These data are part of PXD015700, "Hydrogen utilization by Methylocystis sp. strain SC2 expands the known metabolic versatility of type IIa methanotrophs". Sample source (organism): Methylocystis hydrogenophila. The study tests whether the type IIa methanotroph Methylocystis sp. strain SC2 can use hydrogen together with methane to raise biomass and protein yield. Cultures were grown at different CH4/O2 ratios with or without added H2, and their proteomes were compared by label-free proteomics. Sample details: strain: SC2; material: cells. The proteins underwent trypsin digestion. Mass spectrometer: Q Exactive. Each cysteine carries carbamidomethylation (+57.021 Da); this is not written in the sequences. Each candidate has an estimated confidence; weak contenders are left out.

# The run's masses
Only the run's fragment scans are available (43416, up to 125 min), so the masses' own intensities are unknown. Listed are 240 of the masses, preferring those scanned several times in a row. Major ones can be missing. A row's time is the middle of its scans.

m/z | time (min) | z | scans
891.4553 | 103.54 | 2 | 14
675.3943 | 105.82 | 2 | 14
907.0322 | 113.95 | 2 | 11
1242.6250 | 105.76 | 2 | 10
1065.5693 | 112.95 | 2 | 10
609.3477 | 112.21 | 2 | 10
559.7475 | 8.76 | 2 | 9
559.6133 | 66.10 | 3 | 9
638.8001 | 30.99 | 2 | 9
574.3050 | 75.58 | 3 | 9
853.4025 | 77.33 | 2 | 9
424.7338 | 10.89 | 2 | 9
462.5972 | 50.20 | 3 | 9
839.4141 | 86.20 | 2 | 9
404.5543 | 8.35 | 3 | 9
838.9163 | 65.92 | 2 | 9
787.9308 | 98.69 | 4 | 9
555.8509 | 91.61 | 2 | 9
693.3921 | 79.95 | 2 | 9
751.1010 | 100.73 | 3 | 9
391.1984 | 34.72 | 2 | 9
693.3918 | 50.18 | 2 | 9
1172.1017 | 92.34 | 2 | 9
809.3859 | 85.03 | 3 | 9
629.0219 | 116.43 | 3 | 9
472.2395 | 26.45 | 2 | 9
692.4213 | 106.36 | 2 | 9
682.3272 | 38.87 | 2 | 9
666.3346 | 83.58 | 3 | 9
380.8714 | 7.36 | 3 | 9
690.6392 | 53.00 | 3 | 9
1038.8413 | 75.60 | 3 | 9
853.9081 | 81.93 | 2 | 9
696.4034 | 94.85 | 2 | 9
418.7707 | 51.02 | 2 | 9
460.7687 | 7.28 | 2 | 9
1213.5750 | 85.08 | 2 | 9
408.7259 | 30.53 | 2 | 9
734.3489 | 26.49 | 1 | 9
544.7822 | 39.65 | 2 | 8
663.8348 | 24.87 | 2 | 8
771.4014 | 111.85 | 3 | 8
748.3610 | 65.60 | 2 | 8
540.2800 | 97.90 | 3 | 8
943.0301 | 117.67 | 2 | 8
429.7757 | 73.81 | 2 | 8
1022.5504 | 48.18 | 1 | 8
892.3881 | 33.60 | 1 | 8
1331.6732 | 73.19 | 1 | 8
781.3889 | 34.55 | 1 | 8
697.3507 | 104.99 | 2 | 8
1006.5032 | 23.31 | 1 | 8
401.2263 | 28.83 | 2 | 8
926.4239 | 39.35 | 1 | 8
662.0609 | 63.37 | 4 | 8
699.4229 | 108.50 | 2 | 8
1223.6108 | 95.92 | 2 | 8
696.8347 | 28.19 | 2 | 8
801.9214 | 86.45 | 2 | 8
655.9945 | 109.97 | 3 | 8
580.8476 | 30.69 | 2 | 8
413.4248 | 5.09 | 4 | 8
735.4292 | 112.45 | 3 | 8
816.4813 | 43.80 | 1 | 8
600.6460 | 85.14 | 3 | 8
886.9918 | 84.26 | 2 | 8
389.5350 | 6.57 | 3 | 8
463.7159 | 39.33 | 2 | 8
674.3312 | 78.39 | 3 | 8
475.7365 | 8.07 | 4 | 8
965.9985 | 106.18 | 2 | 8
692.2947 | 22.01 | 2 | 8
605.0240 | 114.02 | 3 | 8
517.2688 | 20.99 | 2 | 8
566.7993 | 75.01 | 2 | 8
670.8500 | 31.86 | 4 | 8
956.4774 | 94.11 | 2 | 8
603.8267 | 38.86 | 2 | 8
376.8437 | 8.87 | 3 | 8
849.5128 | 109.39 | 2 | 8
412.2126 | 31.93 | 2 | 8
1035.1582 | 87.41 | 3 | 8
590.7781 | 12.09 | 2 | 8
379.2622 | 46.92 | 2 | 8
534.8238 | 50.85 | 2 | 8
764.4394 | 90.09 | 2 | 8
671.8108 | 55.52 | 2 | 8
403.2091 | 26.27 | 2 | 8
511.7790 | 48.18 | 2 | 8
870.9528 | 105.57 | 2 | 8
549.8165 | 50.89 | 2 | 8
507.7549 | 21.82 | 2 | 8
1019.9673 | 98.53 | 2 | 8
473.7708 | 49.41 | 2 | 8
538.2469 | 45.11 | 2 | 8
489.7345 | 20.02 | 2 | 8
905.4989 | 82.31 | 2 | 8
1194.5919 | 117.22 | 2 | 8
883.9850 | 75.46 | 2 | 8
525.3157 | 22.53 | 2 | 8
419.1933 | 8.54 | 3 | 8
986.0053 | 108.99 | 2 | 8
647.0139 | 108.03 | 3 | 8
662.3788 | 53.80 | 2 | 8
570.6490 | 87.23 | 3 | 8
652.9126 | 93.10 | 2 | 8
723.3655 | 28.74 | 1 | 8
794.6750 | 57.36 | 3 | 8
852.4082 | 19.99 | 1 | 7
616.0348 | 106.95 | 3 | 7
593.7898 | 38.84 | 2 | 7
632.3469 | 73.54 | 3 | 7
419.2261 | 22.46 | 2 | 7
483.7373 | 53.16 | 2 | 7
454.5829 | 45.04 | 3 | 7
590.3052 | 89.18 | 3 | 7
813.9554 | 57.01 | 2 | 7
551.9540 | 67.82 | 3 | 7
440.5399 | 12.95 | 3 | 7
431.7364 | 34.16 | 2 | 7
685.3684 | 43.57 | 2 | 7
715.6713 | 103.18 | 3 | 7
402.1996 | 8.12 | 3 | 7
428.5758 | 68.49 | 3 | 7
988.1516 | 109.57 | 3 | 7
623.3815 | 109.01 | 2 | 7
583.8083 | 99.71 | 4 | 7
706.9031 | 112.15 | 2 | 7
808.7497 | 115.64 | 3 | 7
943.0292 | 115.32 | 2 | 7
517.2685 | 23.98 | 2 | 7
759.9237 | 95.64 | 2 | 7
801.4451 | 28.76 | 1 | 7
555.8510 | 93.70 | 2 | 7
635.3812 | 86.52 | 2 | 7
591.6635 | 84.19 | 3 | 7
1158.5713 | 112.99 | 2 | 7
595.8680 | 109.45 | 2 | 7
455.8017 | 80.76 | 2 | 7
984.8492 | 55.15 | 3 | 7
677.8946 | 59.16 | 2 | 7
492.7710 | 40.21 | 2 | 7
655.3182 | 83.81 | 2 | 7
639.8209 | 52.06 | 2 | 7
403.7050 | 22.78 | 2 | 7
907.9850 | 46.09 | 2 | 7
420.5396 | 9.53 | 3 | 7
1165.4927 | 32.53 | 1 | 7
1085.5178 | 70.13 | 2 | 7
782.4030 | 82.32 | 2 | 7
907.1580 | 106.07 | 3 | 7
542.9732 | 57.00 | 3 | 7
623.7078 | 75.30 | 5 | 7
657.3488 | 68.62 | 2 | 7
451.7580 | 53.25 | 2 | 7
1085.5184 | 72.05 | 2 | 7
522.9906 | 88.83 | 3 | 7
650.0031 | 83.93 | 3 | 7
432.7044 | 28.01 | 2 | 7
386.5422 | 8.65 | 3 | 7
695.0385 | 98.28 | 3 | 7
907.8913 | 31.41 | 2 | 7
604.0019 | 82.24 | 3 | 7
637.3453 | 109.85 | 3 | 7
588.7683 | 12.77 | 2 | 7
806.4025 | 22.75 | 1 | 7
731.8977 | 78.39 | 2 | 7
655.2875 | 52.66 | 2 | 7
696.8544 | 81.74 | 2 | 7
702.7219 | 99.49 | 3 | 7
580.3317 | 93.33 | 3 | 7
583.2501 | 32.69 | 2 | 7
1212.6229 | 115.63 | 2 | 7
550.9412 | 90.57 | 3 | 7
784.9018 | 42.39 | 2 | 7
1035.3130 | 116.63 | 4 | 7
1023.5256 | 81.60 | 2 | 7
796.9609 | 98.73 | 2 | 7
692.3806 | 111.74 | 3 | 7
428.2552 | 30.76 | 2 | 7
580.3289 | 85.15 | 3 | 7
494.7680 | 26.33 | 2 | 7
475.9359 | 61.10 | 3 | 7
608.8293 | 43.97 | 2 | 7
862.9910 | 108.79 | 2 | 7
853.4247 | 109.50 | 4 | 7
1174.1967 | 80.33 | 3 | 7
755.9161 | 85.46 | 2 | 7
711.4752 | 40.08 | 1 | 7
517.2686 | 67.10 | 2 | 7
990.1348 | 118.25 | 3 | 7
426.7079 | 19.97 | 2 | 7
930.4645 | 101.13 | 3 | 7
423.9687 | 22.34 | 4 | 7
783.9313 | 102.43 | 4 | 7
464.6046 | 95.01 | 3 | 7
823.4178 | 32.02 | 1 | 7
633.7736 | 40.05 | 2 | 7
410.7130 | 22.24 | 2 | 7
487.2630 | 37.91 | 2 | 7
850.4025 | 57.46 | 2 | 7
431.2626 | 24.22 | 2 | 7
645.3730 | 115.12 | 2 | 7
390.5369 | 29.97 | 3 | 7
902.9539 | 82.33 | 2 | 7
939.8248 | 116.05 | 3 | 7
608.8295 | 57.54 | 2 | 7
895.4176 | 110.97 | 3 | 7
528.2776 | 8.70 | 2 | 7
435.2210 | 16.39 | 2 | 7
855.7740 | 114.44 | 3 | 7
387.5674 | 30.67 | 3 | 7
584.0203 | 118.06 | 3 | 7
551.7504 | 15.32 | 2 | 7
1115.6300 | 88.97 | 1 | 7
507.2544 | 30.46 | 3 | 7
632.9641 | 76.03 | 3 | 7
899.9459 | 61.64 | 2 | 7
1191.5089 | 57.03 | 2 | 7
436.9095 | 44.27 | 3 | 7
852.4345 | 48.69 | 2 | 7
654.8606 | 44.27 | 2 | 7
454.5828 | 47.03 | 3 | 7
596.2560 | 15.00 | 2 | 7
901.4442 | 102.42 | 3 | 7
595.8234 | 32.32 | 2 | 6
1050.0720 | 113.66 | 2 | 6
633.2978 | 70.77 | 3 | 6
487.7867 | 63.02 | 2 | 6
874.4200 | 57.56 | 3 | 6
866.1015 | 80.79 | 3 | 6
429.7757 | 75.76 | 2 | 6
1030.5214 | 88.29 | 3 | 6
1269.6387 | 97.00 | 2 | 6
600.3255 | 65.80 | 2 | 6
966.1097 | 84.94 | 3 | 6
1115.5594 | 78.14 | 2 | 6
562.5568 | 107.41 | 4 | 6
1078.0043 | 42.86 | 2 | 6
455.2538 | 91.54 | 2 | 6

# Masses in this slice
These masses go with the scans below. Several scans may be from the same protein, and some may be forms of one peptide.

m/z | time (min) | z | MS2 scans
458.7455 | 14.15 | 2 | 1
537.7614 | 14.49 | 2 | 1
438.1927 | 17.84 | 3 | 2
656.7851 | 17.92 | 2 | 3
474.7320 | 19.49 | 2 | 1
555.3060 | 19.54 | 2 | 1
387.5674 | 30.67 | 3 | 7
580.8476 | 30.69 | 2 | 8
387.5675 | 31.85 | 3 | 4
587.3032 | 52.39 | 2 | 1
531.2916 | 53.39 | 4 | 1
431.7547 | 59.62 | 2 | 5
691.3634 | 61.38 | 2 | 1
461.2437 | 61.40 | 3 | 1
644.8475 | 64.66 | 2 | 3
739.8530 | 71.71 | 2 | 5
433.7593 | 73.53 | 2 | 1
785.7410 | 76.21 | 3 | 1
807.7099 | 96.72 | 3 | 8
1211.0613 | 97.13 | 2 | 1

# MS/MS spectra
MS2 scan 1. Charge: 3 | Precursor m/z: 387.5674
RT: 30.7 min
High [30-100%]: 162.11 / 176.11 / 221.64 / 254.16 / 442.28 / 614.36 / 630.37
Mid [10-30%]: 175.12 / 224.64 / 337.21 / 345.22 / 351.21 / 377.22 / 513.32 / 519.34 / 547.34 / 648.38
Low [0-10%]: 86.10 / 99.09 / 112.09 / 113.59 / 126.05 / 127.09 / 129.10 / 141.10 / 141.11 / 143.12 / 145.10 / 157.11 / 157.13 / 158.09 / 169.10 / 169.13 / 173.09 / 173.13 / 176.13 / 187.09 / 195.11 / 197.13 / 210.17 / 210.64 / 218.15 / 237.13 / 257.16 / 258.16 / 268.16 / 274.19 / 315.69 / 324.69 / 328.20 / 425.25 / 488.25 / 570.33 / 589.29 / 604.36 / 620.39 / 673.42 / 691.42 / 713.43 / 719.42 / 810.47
Peak assignments: y4 = 442.28, b2 = 254.16, y4++ = 221.64, y6 = 614.36, b3++ = 176.11, b6-H2O = 630.37, b5 = 547.34, b4++ = 224.64, y5 = 513.32, y1 = 175.12, y3 = 345.22, b6 = 648.38, a5 = 519.34, b3 = 351.21, y4-NH3 = 425.25, a7 = 691.42, AP internal = 169.10, TA-CO internal = 145.10, y5++ = 257.16, b7 = 719.42, y2 = 274.19, b6-H2O++ = 315.69, AP-CO internal = 141.10, PAV internal = 268.16, TA internal = 173.09, a6 = 620.39, y7 = 713.43, b6++ = 324.69, PP internal = 195.11, b2-NH3 = 237.13, PV internal = 197.13, imm(R-NH3) = 112.09, y1-H2O = 157.11, y3-NH3 = 328.20, y1-NH3 = 158.09, PV-CO internal = 169.13
Sequences that fit:
1) RPPPVTAPAVR: medium

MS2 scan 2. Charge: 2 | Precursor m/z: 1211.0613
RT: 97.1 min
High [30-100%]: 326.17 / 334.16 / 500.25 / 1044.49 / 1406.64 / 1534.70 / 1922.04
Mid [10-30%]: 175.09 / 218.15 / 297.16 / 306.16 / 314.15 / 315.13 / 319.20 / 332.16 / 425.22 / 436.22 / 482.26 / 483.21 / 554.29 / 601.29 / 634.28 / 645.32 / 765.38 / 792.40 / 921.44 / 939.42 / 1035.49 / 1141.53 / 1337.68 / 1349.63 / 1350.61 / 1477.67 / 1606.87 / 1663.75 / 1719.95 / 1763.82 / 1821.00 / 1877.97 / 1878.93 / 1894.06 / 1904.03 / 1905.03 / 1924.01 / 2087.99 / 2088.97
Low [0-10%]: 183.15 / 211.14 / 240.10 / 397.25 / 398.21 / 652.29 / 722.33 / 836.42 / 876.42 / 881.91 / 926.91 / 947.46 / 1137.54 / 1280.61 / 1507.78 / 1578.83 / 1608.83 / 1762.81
Peak assignments: y19++ = 1044.49, PLD internal = 326.17, b2 = 334.16, y14 = 1534.70, y12 = 1406.64, a2 = 306.16, y9 = 1141.53, y15 = 1663.75, y3 = 319.20, y4 = 482.26, y19 = 2087.99, PLDVE internal = 554.29, y11 = 1349.63, y16 iso1 = 1763.82, y6 = 792.40, y17++ = 939.42, y2 = 218.15, y19-H2O++ = 1035.49, EGAG internal = 315.13, y7 = 921.44, y5 = 645.32, y13 = 1477.67, y20++ = 1137.54, y16 = 1762.81, b12 = 1280.61, y16++ = 881.91
Sequences that fit:
1) FWPLDVEGAGHAGYEFYYTAK: high

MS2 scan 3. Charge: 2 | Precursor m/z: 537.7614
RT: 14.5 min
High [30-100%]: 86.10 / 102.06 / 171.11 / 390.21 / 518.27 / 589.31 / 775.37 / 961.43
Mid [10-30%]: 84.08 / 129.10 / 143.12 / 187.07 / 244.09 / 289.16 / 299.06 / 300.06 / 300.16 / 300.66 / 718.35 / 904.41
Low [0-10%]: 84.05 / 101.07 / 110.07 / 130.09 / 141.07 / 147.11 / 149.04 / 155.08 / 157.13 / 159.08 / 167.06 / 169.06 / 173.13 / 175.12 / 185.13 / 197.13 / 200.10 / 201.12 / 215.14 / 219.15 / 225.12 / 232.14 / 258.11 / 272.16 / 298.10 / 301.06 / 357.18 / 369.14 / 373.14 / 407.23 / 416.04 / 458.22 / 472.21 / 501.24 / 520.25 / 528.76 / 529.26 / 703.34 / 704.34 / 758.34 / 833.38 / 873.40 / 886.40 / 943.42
Peak assignments: imm(L/I) = 86.10, y8 = 775.37, y6 = 589.31, y10 = 961.43, b2 = 171.11, y4 = 390.21, y5 = 518.27, imm(E) = 102.06, GE internal = 187.07, y3 = 289.16, y9 = 904.41, y7 = 718.35, a2 = 143.12, GEG internal = 244.09, b3 = 300.16, precursor-H2O++ iso1 = 529.26, y10-H2O++ = 472.21, y1 = 175.12, imm(E-H2O) = 84.05, precursor-H2O++ = 528.76, TG internal = 159.08, y5-NH3 = 501.24, y10-H2O = 943.42, b4 = 357.18, y9-H2O = 886.40, a3 = 272.16, GEA internal = 258.11, imm(Q) = 101.07, GEGE internal = 373.14, GE-H2O internal = 169.06, y8-NH3 = 758.34, TG-H2O internal = 141.07, y2 = 232.14, AQ internal = 200.10
Sequences that fit:
1) LGEGEAQTGGR: high

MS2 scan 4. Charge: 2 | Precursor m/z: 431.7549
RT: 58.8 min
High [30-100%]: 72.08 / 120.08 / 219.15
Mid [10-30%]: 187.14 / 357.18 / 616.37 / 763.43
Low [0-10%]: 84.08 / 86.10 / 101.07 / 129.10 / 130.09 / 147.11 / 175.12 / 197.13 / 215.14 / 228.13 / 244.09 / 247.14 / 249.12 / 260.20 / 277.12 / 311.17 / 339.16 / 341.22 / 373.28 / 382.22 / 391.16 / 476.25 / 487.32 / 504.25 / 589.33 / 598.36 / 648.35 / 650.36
Peak assignments: imm(V) = 72.08, imm(F) = 120.08, a2 = 219.15, y5 = 616.37, y6 = 763.43, ENL internal = 357.18, imm(L/I) = 86.10, FENL internal = 504.25, FEN internal = 391.16, y1 = 147.11, y2 = 260.20, y4 = 487.32, b2 = 247.14, EN internal = 244.09, y5-H2O = 598.36, y1-NH3 = 130.09, y1-H2O = 129.10, NL internal = 228.13, y3 = 373.28, ENL-H2O internal = 339.16, FE internal = 277.12, y6++ = 382.22, imm(K-NH3) = 84.08, FE-CO internal = 249.12, NLI internal = 341.22
Sequences that fit:
1) VFENLIK: high

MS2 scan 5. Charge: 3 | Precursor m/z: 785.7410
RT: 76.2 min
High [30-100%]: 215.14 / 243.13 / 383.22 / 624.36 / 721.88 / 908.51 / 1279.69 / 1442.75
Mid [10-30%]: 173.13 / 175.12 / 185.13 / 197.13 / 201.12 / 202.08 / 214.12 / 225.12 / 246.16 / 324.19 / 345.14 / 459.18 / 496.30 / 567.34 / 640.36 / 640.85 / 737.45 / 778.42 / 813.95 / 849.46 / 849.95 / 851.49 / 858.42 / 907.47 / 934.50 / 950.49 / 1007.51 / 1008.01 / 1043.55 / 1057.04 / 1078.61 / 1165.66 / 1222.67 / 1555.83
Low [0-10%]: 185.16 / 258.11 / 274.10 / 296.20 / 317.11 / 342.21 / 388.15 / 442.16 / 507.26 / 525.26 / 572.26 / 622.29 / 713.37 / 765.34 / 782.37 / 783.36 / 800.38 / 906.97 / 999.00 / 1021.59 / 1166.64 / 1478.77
Peak assignments: a2 = 215.14, b2 = 243.13, y9 = 908.51, y14 = 1279.69, y6 = 624.36, y15 = 1442.75, y15++ = 721.88, y3 = 383.22, y21++ iso1 = 1008.01, y11 = 1078.61, y1 = 175.12, y13 = 1222.67, y16++ = 778.42, y2 = 246.16, y14++ = 640.36, y21++ = 1007.51, y7 = 737.45, b2-H2O = 225.12, y8 = 851.49, y20++ = 950.49, y4 = 496.30, VN internal = 214.12, SDAA internal = 345.14, y17++ = 813.95, NS internal = 202.08, b3-H2O = 324.19, y22++ = 1057.04, y18++ = 849.46, y16 = 1555.83, AI internal = 185.13, y12 = 1165.66, y19++ iso1 = 907.47, y5 = 567.34, y10 = 1021.59, y15-NH3++ = 713.37, NSD internal = 317.11, SDA internal = 274.10, DAA internal = 258.11, NSDA internal = 388.15, b3 = 342.21, b8-H2O = 782.37, b5-H2O = 525.26, y21-NH3++ = 999.00, b8 = 800.38, b8-NH3 = 783.36, y19++ = 906.97
Sequences that fit:
1) ELVNSDAAIYGGSGLGNLGAIHAR: high

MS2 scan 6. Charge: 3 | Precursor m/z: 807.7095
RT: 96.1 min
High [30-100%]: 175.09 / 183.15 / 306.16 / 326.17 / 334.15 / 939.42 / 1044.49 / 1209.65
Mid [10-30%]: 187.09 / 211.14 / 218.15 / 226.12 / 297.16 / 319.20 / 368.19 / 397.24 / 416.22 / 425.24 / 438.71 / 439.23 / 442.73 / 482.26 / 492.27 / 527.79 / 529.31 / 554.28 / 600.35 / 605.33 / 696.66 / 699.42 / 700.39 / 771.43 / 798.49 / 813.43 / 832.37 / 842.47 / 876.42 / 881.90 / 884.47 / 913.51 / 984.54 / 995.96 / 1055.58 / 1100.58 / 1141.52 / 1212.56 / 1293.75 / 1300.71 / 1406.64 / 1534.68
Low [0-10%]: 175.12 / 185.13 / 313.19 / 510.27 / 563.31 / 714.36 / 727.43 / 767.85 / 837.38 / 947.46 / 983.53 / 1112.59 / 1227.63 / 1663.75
The same neutral mass as scan 2, at another charge. Shared peaks include scan 2's y3, y4, y9, y12, y15, y16++, y17++ and y19++.
Peak assignments: a2 = 306.16, y19++ = 1044.49, y17++ = 939.42, PLD internal = 326.17, b2 = 334.15, y9 = 1141.52, y19+++ = 696.66, y10 = 1212.56, y16++ = 881.90, y18++ = 995.96, y15++ = 832.37, y12 = 1406.64, y4 = 482.26, y3 = 319.20, y2 = 218.15, PLDV internal = 425.24, y14++ = 767.85, y15 = 1663.75
Sequences that fit:
1) FWPLDVEGAGHAGYEFYYTAK: high

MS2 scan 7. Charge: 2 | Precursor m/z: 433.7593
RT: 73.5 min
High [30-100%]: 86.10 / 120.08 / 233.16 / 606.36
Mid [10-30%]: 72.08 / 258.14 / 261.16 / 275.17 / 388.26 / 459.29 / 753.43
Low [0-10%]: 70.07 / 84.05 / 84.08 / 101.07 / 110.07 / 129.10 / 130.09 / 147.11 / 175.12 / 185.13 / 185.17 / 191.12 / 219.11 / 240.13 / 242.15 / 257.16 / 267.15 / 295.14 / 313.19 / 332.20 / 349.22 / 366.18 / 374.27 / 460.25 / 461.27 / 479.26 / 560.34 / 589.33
Peak assignments: imm(L/I) = 86.10, imm(F) = 120.08, a2 = 233.16, y5 = 606.36, b2 = 261.16, y2 = 275.17, y4 = 459.29, y6 = 753.43, y3 = 388.26, y2-NH3 = 258.14, FA internal = 219.11, y2-H2O = 257.16, LQ internal = 242.15, FFA internal = 366.18, y1-H2O = 129.10, imm(Q) = 101.07, y1 = 147.11, FAL internal = 332.20, imm(K-NH3) = 84.08, FF-CO internal = 267.15, FF internal = 295.14, ALQ internal = 313.19, b4 = 479.26, imm(Q-NH3) = 84.05, y1-NH3 = 130.09, AL internal = 185.13, FA-CO internal = 191.12, y5-NH3 = 589.33
Sequences that fit:
1) LFFALQK: high

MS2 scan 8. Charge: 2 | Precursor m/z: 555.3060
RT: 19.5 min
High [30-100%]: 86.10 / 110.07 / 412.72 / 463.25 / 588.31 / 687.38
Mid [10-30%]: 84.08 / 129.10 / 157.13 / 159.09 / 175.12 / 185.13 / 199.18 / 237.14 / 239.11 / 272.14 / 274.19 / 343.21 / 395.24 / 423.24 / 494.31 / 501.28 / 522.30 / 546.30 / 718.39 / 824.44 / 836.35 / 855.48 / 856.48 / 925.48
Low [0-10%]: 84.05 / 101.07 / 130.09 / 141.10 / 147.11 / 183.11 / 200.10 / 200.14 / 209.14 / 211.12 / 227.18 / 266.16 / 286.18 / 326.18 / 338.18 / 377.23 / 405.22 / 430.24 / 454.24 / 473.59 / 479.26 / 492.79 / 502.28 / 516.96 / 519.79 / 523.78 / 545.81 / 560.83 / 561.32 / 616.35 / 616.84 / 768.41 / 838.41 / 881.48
Peak assignments: y6 = 588.31, y7 = 687.38, y8++ = 412.72, imm(L/I) = 86.10, imm(H) = 110.07, y9++ = 463.25, precursor-H2O++ = 546.30, y1 = 175.12, b4 = 423.24, TH internal = 239.11, y8 = 824.44, a2 = 157.13, b5 = 522.30, b2 = 185.13, y5 = 501.28, y9 = 925.48, HV internal = 237.14, a4 = 395.24, a5 = 494.31, y3 = 343.21, y4 = 430.24, THV internal = 338.18, b4-H2O = 405.22, y9-H2O++ = 454.24, HV-CO internal = 209.14, b3 = 286.18, TH-CO internal = 211.12, y10++ = 519.79, y3-NH3 = 326.18
Sequences that fit:
1) ALTHVSASPAR: high

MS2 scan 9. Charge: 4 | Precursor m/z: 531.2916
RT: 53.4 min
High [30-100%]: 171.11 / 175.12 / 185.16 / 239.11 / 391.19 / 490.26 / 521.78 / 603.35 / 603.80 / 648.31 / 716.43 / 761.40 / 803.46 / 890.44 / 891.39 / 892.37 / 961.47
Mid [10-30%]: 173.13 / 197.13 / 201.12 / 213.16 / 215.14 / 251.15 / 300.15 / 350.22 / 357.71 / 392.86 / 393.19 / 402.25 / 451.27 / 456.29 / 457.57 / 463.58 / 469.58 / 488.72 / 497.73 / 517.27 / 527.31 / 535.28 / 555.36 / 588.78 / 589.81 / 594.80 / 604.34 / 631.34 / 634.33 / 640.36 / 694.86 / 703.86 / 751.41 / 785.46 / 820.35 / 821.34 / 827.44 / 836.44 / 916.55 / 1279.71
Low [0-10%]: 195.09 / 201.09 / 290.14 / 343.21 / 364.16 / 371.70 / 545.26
Peak assignments: y4 = 490.26, y7 = 803.46, y5 = 603.35, y1 = 175.12, y3 = 391.19, y6 = 716.43, HT internal = 239.11, a2 = 185.16, b11++ = 603.80, b3 = 350.22, b13-H2O++ = 694.86, b11-H2O++ = 594.80, y8 = 916.55, y15++ = 836.44, HTPG internal = 393.19, b4 = 451.27, LH internal = 251.15, IS-CO internal = 173.13, b10++ = 535.28, y11++ = 640.36, b2 = 213.16, IS internal = 201.12, y11 = 1279.71, b13+++ = 469.58, y9++ = 527.31, b13++ = 703.86, b14-H2O++ = 751.41, y15-H2O++ = 827.44, PEH internal = 364.16, b7++ = 371.70, y2 = 290.14, GH internal = 195.09
Sequences that fit:
1) VLHTPGHTPEHISLLVTDR: high

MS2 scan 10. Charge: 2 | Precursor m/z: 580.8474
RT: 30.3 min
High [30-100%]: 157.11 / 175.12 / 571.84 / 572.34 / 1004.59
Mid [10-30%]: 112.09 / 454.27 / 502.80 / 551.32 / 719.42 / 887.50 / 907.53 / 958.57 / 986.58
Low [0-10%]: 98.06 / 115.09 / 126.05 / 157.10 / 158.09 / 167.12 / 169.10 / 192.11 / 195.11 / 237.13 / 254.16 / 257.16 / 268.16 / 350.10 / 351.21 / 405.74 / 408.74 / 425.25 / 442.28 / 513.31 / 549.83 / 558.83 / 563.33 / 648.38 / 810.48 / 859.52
Peak assignments: precursor-NH3++ = 572.34, precursor-H2O++ = 571.84, y1-H2O = 157.11, y10 = 1004.59, y1 = 175.12, y9++ = 454.27, y10++ = 502.80, b10 = 986.58, y9 = 907.53, imm(R-NH3) = 112.09, b7 = 719.42, a10 = 958.57, b9 = 887.50, y8 = 810.48, y2-NH3 = 257.16, y4-NH3 = 425.25, y8++ = 405.74, b2 = 254.16, b2-NH3 = 237.13, b8++ = 408.74, b3 = 351.21, PP-CO internal = 167.12, PP internal = 195.11, PA internal = 169.10, y1-NH3 = 158.09, a9 = 859.52, y4 = 442.28, PVA internal = 268.16
Sequences that fit:
1) RPPPVATPAVR: fairly high

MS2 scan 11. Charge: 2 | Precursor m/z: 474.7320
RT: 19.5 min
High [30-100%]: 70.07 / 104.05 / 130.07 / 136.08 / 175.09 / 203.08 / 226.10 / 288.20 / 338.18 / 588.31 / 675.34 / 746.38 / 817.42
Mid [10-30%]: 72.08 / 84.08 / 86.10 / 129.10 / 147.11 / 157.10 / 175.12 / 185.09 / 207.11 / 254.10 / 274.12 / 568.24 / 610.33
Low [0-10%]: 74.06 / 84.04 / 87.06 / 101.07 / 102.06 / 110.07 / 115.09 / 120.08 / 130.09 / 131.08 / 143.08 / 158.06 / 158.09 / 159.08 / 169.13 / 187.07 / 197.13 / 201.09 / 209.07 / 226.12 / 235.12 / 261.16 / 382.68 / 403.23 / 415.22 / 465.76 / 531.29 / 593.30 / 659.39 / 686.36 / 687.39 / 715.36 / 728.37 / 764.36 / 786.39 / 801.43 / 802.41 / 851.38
Peak assignments: a2 = 175.09, imm(M) = 104.05, y7 = 746.38, b2 = 203.08, y6 = 675.34, y2 = 288.20, y8 = 817.42, y5 = 588.31, y1 = 175.12, b3 = 274.12, imm(L/I) = 86.10, AS internal = 159.08, AA-CO internal = 115.09, AA internal = 143.08, y4 = 531.29, imm(Q) = 101.07, y3 = 403.23, AS-CO internal = 131.08, imm(Q-NH3) = 84.04, y1-NH3 = 158.09, y7-H2O = 728.37
Sequences that fit:
1) MAASGQDLR: high

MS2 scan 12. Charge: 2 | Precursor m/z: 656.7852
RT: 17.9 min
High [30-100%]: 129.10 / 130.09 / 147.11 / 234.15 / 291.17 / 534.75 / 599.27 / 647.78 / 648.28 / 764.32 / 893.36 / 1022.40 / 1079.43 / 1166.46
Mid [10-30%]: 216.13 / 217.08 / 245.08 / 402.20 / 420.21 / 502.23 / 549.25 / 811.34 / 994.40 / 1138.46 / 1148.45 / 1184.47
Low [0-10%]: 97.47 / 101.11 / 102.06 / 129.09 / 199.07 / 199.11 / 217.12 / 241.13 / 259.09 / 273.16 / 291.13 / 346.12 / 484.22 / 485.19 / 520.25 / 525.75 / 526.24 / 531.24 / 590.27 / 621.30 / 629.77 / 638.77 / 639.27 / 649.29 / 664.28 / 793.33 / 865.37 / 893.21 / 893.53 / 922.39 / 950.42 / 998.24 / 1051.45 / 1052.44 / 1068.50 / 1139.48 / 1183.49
Peak assignments: y9++ = 534.75, y1-H2O = 129.10, y3 = 291.17, y1 = 147.11, y10++ = 599.27, b8 = 1022.40, b6 = 764.32, precursor-NH3++ = 648.28, precursor-H2O++ = 647.78, b9 = 1079.43, b7 = 893.36, y1-NH3 = 130.09, y2 = 234.15, b10 = 1166.46, y5 = 549.25, y4 = 420.21, a2 = 217.08, b2 = 245.08, y2-H2O = 216.13, y7 = 811.34, y4-H2O = 402.20, b10-H2O = 1148.45, b4 = 502.23, y10-H2O++ = 590.27, b5 = 649.29, y3-H2O = 273.16, y5-H2O = 531.24, imm(E) = 102.06, TRFD internal = 520.25, y9-NH3++ = 526.24, y9-H2O++ = 525.75, b3 = 346.12, a7 = 865.37, y8-NH3 = 950.42, y2-NH3 = 217.12, y6 = 664.28, b4-NH3 = 485.19, a5 = 621.30, imm(K) = 101.11, y9 = 1068.50, y7-H2O = 793.33, EE internal = 259.09
Sequences that fit:
1) DETRFDEEGSK: high

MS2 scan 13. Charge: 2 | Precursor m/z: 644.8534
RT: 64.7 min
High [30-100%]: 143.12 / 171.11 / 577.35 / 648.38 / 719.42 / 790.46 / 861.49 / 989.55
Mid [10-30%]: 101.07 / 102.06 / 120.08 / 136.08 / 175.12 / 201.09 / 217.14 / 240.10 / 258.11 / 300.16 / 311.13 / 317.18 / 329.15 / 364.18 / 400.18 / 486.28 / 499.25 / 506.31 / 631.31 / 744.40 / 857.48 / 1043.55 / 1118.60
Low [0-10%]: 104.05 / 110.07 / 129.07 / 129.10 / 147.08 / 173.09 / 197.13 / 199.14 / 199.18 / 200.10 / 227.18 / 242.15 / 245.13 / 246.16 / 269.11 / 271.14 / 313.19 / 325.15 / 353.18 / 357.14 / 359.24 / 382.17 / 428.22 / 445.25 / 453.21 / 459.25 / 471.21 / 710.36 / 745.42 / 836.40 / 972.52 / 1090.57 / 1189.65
Peak assignments: y8 = 790.46, y9 = 861.49, y7 = 719.42, b2 = 171.11, y6 = 648.38, y10 = 989.55, y5 = 577.35, a2 = 143.12, y1 = 175.12, EQ-H2O internal = 240.10, b3 = 300.16, imm(F) = 120.08, EQ internal = 258.11, AEQ internal = 329.15, AEQ-H2O internal = 311.13, AE internal = 201.09, y4 = 506.31, imm(Q) = 101.07, y11 = 1118.60, b11 = 1043.55, imm(E) = 102.06, AEQA internal = 400.18, b5 = 499.25, y3 = 359.24, QA internal = 200.10, y2 = 246.16, y10-NH3 = 972.52, AE-CO internal = 173.09, QAA internal = 271.14
Sequences that fit:
1) VAEQAAAAAFLAR: high

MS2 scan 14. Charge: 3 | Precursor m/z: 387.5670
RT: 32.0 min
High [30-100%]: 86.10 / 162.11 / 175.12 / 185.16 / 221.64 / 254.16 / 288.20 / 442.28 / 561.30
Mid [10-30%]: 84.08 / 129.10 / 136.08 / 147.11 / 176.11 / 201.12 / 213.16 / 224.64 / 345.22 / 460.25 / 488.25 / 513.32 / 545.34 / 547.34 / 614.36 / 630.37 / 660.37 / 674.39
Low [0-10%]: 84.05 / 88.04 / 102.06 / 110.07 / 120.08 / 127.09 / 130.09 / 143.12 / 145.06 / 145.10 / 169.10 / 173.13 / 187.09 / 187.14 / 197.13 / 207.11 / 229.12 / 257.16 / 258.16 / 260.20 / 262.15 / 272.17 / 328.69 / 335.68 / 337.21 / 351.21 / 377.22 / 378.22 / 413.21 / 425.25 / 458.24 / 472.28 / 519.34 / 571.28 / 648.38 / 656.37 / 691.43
The same neutral mass as scan 10, at another charge, but 2 min later. Shared peaks include scan 10's b2, b3, y1 and y4.
Peak assignments: y4 = 442.28, b2 = 254.16, y1 = 175.12, y4++ = 221.64, y6 = 614.36, b3++ = 176.11, y3 = 345.22, b5 = 547.34, b4++ = 224.64, b3 = 351.21, a5 = 519.34, y4-NH3 = 425.25, y2-NH3 = 257.16
Sequences that fit:
1) RPPPVATPAVR: medium
2) RPPPVTAPAVR: very low

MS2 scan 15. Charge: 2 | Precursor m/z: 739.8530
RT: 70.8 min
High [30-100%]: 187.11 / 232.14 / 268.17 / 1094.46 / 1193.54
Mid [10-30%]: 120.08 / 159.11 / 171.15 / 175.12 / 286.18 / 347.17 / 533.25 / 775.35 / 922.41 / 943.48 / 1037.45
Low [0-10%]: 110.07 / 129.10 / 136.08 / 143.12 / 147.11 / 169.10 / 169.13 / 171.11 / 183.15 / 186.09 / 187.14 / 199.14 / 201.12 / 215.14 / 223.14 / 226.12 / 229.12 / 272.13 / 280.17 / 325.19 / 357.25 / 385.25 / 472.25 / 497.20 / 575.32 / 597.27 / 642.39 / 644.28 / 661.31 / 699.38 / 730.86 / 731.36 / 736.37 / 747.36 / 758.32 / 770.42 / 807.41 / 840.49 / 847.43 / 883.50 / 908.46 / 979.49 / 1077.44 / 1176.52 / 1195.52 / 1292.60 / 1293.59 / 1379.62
Peak assignments: y9 = 1094.46, b3-H2O = 268.17, y10 = 1193.54, b2 = 187.11, y2 = 232.14, y7 = 922.41, b3 = 286.18, y8 = 1037.45, a2 = 159.11, VV-CO internal = 171.15, y6 = 775.35, y4 = 533.25, y1 = 175.12, y3 = 347.17, imm(F) = 120.08, b2-H2O = 169.10, y5 = 661.31, a4 = 357.25, VV internal = 199.14, y10++ = 597.27, b4 = 385.25, y11 iso1 = 1293.59, y11 = 1292.60, y9-NH3 = 1077.44, y5-NH3 = 644.28, y6-NH3 = 758.32, y10-NH3 = 1176.52
Sequences that fit:
1) VSVVGDFNQWDGR: high

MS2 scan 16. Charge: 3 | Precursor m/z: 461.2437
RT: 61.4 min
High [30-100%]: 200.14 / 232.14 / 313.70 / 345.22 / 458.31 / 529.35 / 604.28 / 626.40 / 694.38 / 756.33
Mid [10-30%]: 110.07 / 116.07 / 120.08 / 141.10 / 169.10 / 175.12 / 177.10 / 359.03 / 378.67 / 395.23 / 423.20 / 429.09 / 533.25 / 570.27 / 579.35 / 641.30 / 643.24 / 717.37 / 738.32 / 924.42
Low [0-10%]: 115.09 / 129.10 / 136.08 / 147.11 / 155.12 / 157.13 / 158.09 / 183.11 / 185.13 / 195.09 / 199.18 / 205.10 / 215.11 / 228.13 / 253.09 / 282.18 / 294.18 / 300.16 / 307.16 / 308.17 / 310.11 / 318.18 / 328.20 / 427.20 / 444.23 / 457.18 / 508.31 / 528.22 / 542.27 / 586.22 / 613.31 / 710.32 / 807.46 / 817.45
Peak assignments: y4 = 458.31, y3 = 345.22, b7 = 756.33, y5 = 529.35, y6 = 626.40, y6++ = 313.70, y2 = 232.14, y1 = 175.12, imm(F) = 120.08, PA-CO internal = 141.10, b6 = 641.30, PA internal = 169.10, imm(H) = 110.07, b9 = 924.42, b4 = 423.20, b5 = 570.27, b7-H2O = 738.32, b7++ = 378.67, b3 = 308.17, y2-NH3 = 215.11, GHD internal = 310.11, AL-CO internal = 157.13, HD internal = 253.09, b8++ = 427.20, PAL internal = 282.18, GH internal = 195.09, y3-NH3 = 328.20, AL internal = 185.13, y1-NH3 = 158.09, a5 = 542.27, GHDF internal = 457.18, a6 = 613.31
Sequences that fit:
1) IGHDFADPALLGR: high

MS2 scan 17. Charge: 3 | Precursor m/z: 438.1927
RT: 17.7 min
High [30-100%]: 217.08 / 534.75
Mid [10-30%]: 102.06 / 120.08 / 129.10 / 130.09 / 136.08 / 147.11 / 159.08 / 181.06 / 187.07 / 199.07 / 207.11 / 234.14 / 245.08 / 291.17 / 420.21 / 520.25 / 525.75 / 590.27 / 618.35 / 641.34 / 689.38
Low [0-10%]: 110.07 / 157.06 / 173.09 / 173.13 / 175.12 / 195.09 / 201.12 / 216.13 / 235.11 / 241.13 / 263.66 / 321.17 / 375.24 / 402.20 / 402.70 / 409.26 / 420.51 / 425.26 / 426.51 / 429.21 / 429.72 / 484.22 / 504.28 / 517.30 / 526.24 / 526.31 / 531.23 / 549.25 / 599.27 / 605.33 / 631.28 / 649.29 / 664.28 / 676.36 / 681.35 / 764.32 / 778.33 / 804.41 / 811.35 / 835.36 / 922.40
Same neutral mass as scan 12, in a different charge state and at about the same time. Recurring here: that scan's y2, y3, y4, y5, y6, y7, y9++ and y10++.
Peak assignments: y9++ = 534.75, a2 = 217.08, y3 = 291.17, EG-CO internal = 159.08, imm(E) = 102.06, y1 = 147.11, y1-H2O = 129.10, EG internal = 187.07, b2 = 245.08, y1-NH3 = 130.09, y4 = 420.21, y9-H2O++ = 525.75, imm(F) = 120.08, TRFD internal = 520.25, y2 = 234.14, y10-H2O++ = 590.27, y10++ = 599.27, y8++ = 484.22, y5 = 549.25, y4-H2O = 402.20, b5 = 649.29, y6 = 664.28, y7 = 811.35, y9-NH3++ = 526.24, b6 = 764.32, b5-H2O = 631.28, y2-H2O = 216.13
Sequences that fit:
1) DETRFDEEGSK: high

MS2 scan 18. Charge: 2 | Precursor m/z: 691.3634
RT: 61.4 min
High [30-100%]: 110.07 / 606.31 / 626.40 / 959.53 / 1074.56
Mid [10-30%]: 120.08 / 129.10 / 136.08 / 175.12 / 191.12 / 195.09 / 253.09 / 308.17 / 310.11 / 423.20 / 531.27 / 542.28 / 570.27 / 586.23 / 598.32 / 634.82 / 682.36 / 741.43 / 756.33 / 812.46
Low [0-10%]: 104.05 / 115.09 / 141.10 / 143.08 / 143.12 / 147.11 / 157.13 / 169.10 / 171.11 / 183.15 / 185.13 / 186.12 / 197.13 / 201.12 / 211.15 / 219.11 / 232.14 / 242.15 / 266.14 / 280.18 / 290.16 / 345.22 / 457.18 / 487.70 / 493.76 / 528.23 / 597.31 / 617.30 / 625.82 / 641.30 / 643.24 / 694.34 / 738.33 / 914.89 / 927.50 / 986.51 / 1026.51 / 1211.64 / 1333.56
The same neutral mass as scan 16, in a different charge state and at about the same time. The peaks in common include that scan's b4, b5, b6, b7, y1, y2, y3 and y6.
Peak assignments: y6 = 626.40, imm(H) = 110.07, y11++ = 606.31, y10 = 1074.56, y9 = 959.53, b3 = 308.17, b4 = 423.20, y12++ = 634.82, y8 = 812.46, imm(F) = 120.08, b7 = 756.33, HD internal = 253.09, precursor-H2O++ = 682.36, y7 = 741.43, FA-CO internal = 191.12, y1 = 175.12, GHD internal = 310.11, GH internal = 195.09, b5 = 570.27, y2 = 232.14, AL-CO internal = 157.13, b3-H2O = 290.16, y3 = 345.22, b6 = 641.30, b2 = 171.11, a2 = 143.12, y11-H2O++ = 597.31, a3 = 280.18, AL internal = 185.13, FA internal = 219.11, GHDF internal = 457.18, y12-H2O++ = 625.82, PA-CO internal = 141.10, PA internal = 169.10
Sequences that fit:
1) IGHDFADPALLGR: high

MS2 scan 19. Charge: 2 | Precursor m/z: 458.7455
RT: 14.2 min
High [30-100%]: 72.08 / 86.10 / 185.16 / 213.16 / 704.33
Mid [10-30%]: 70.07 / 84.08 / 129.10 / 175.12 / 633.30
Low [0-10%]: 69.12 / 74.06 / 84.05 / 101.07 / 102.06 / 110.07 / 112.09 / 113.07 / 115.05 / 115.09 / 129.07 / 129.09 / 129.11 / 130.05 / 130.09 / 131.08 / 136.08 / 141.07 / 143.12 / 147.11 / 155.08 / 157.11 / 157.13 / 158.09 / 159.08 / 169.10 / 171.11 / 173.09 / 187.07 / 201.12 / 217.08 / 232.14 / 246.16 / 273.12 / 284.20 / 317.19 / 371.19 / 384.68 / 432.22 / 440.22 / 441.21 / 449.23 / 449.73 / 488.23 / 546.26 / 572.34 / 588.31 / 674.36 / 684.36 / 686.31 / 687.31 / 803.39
Peak assignments: y7 = 704.33, a2 = 185.16, imm(L/I) = 86.10, imm(V) = 72.08, b2 = 213.16, y1 = 175.12, y6 = 633.30, y3 = 317.19, y8 = 803.39, y5 = 546.26, y4 = 432.22, y7-H2O = 686.31, AS internal = 159.08, y1-NH3 = 158.09, imm(R-NH3) = 112.09, y2 = 246.16, VA internal = 171.11, AS-H2O internal = 141.07, ASN internal = 273.12, AS-CO internal = 131.08, y1-H2O = 157.11, VA-CO internal = 143.12, y7-NH3 = 687.31, DA internal = 187.07, b3 = 284.20, imm(R) = 129.11
Sequences that fit:
1) LVASNDAAR: high

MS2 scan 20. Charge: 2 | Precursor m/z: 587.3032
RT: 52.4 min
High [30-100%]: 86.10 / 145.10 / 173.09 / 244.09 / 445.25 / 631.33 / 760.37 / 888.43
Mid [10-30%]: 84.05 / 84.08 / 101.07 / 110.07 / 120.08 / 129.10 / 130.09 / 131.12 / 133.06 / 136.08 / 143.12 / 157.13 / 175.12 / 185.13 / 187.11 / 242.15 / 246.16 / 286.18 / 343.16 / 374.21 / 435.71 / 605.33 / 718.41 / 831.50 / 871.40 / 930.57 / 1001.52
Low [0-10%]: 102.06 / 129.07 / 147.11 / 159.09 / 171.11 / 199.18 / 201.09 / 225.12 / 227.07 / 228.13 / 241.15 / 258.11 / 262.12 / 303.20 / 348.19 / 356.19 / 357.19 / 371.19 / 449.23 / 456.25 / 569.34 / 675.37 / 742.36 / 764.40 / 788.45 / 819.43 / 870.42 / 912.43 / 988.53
Peak assignments: imm(L/I) = 86.10, y6 = 760.37, b2 = 173.09, y5 = 631.33, y7 = 888.43, a2 = 145.10, y4 = 445.25, LQ internal = 242.15, imm(Q) = 101.07, y8 = 1001.52, y7-H2O++ = 435.71, y1 = 175.12, y7-NH3 = 871.40, imm(E-H2O) = 84.05, AL-CO internal = 157.13, AL internal = 185.13, y2 = 246.16, b3 = 286.18, y3 = 374.21, imm(W) = 159.09, QE internal = 258.11, LQE internal = 371.19, imm(E) = 102.06, y6-H2O = 742.36, y7-H2O = 870.42
Sequences that fit:
1) TALQEWAQAR: high

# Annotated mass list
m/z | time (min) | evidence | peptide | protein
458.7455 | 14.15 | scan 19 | LVASNDAAR | glgB
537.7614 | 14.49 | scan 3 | LGEGEAQTGGR | rnc
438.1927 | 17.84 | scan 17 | DETRFDEEGSK | Uncharacterized protein (A0ABX6EIQ6)
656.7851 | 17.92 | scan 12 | DETRFDEEGSK | Uncharacterized protein (A0ABX6EIQ6)
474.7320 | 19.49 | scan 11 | MAASGQDLR | rnc
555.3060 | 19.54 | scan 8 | ALTHVSASPAR | rnc
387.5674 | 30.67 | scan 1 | RPPPVTAPAVR (uncertain) | -
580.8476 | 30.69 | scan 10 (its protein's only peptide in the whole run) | RPPPVATPAVR | TonB-dependent receptor (A0A3G8MAR3) (rests on one peptide)
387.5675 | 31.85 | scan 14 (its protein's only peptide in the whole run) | RPPPVATPAVR (uncertain) | TonB-dependent receptor (A0A3G8MAR3), if the peptide is right (rests on one peptide)
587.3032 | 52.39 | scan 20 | TALQEWAQAR | rnc
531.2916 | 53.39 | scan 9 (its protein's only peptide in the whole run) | VLHTPGHTPEHISLLVTDR | MBL fold metallo-hydrolase (A0A3G8MD09) (rests on one peptide)
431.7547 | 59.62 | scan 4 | VFENLIK | Uncharacterized protein (A0ABX6EIQ6)
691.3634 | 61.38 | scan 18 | IGHDFADPALLGR | rnc
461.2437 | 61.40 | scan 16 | IGHDFADPALLGR | rnc
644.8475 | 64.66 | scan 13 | VAEQAAAAAFLAR | rnc
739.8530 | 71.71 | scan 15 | VSVVGDFNQWDGR | glgB
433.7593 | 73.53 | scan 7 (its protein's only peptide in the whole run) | LFFALQK | Trans-aconitate 2-methyltransferase (A0A3G8M7M6) (rests on one peptide)
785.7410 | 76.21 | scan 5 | ELVNSDAAIYGGSGLGNLGAIHAR | glgB
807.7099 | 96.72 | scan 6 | FWPLDVEGAGHAGYEFYYTAK | Uncharacterized protein (A0ABX6EIQ6)
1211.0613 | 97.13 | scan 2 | FWPLDVEGAGHAGYEFYYTAK | Uncharacterized protein (A0ABX6EIQ6)

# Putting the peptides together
- Scans 2, 4, 6, 12 and 17: 3 peptides of Uncharacterized protein (F7D13_10645, A0ABX6EIQ6, Methylocystis rosea). These scans cover residues 43-49, 66-86 and 139-149 of its 158 residues.
- Scans 3, 8, 11, 13, 16, 18 and 20: 6 peptides of Ribonuclease 3 (rnc, A0ABX6ELA9, Methylocystis rosea). These scans cover residues 16-39, 102-112, 150-158, 162-171 and 213-225 of its 235 residues.
- Scans 5, 15 and 19: 3 peptides of 1,4-alpha-glucan branching enzyme GlgB (glgB, A0ABX6EH50, Methylocystis rosea). These scans cover residues 85-93, 151-163 and 681-704 of its 735 residues.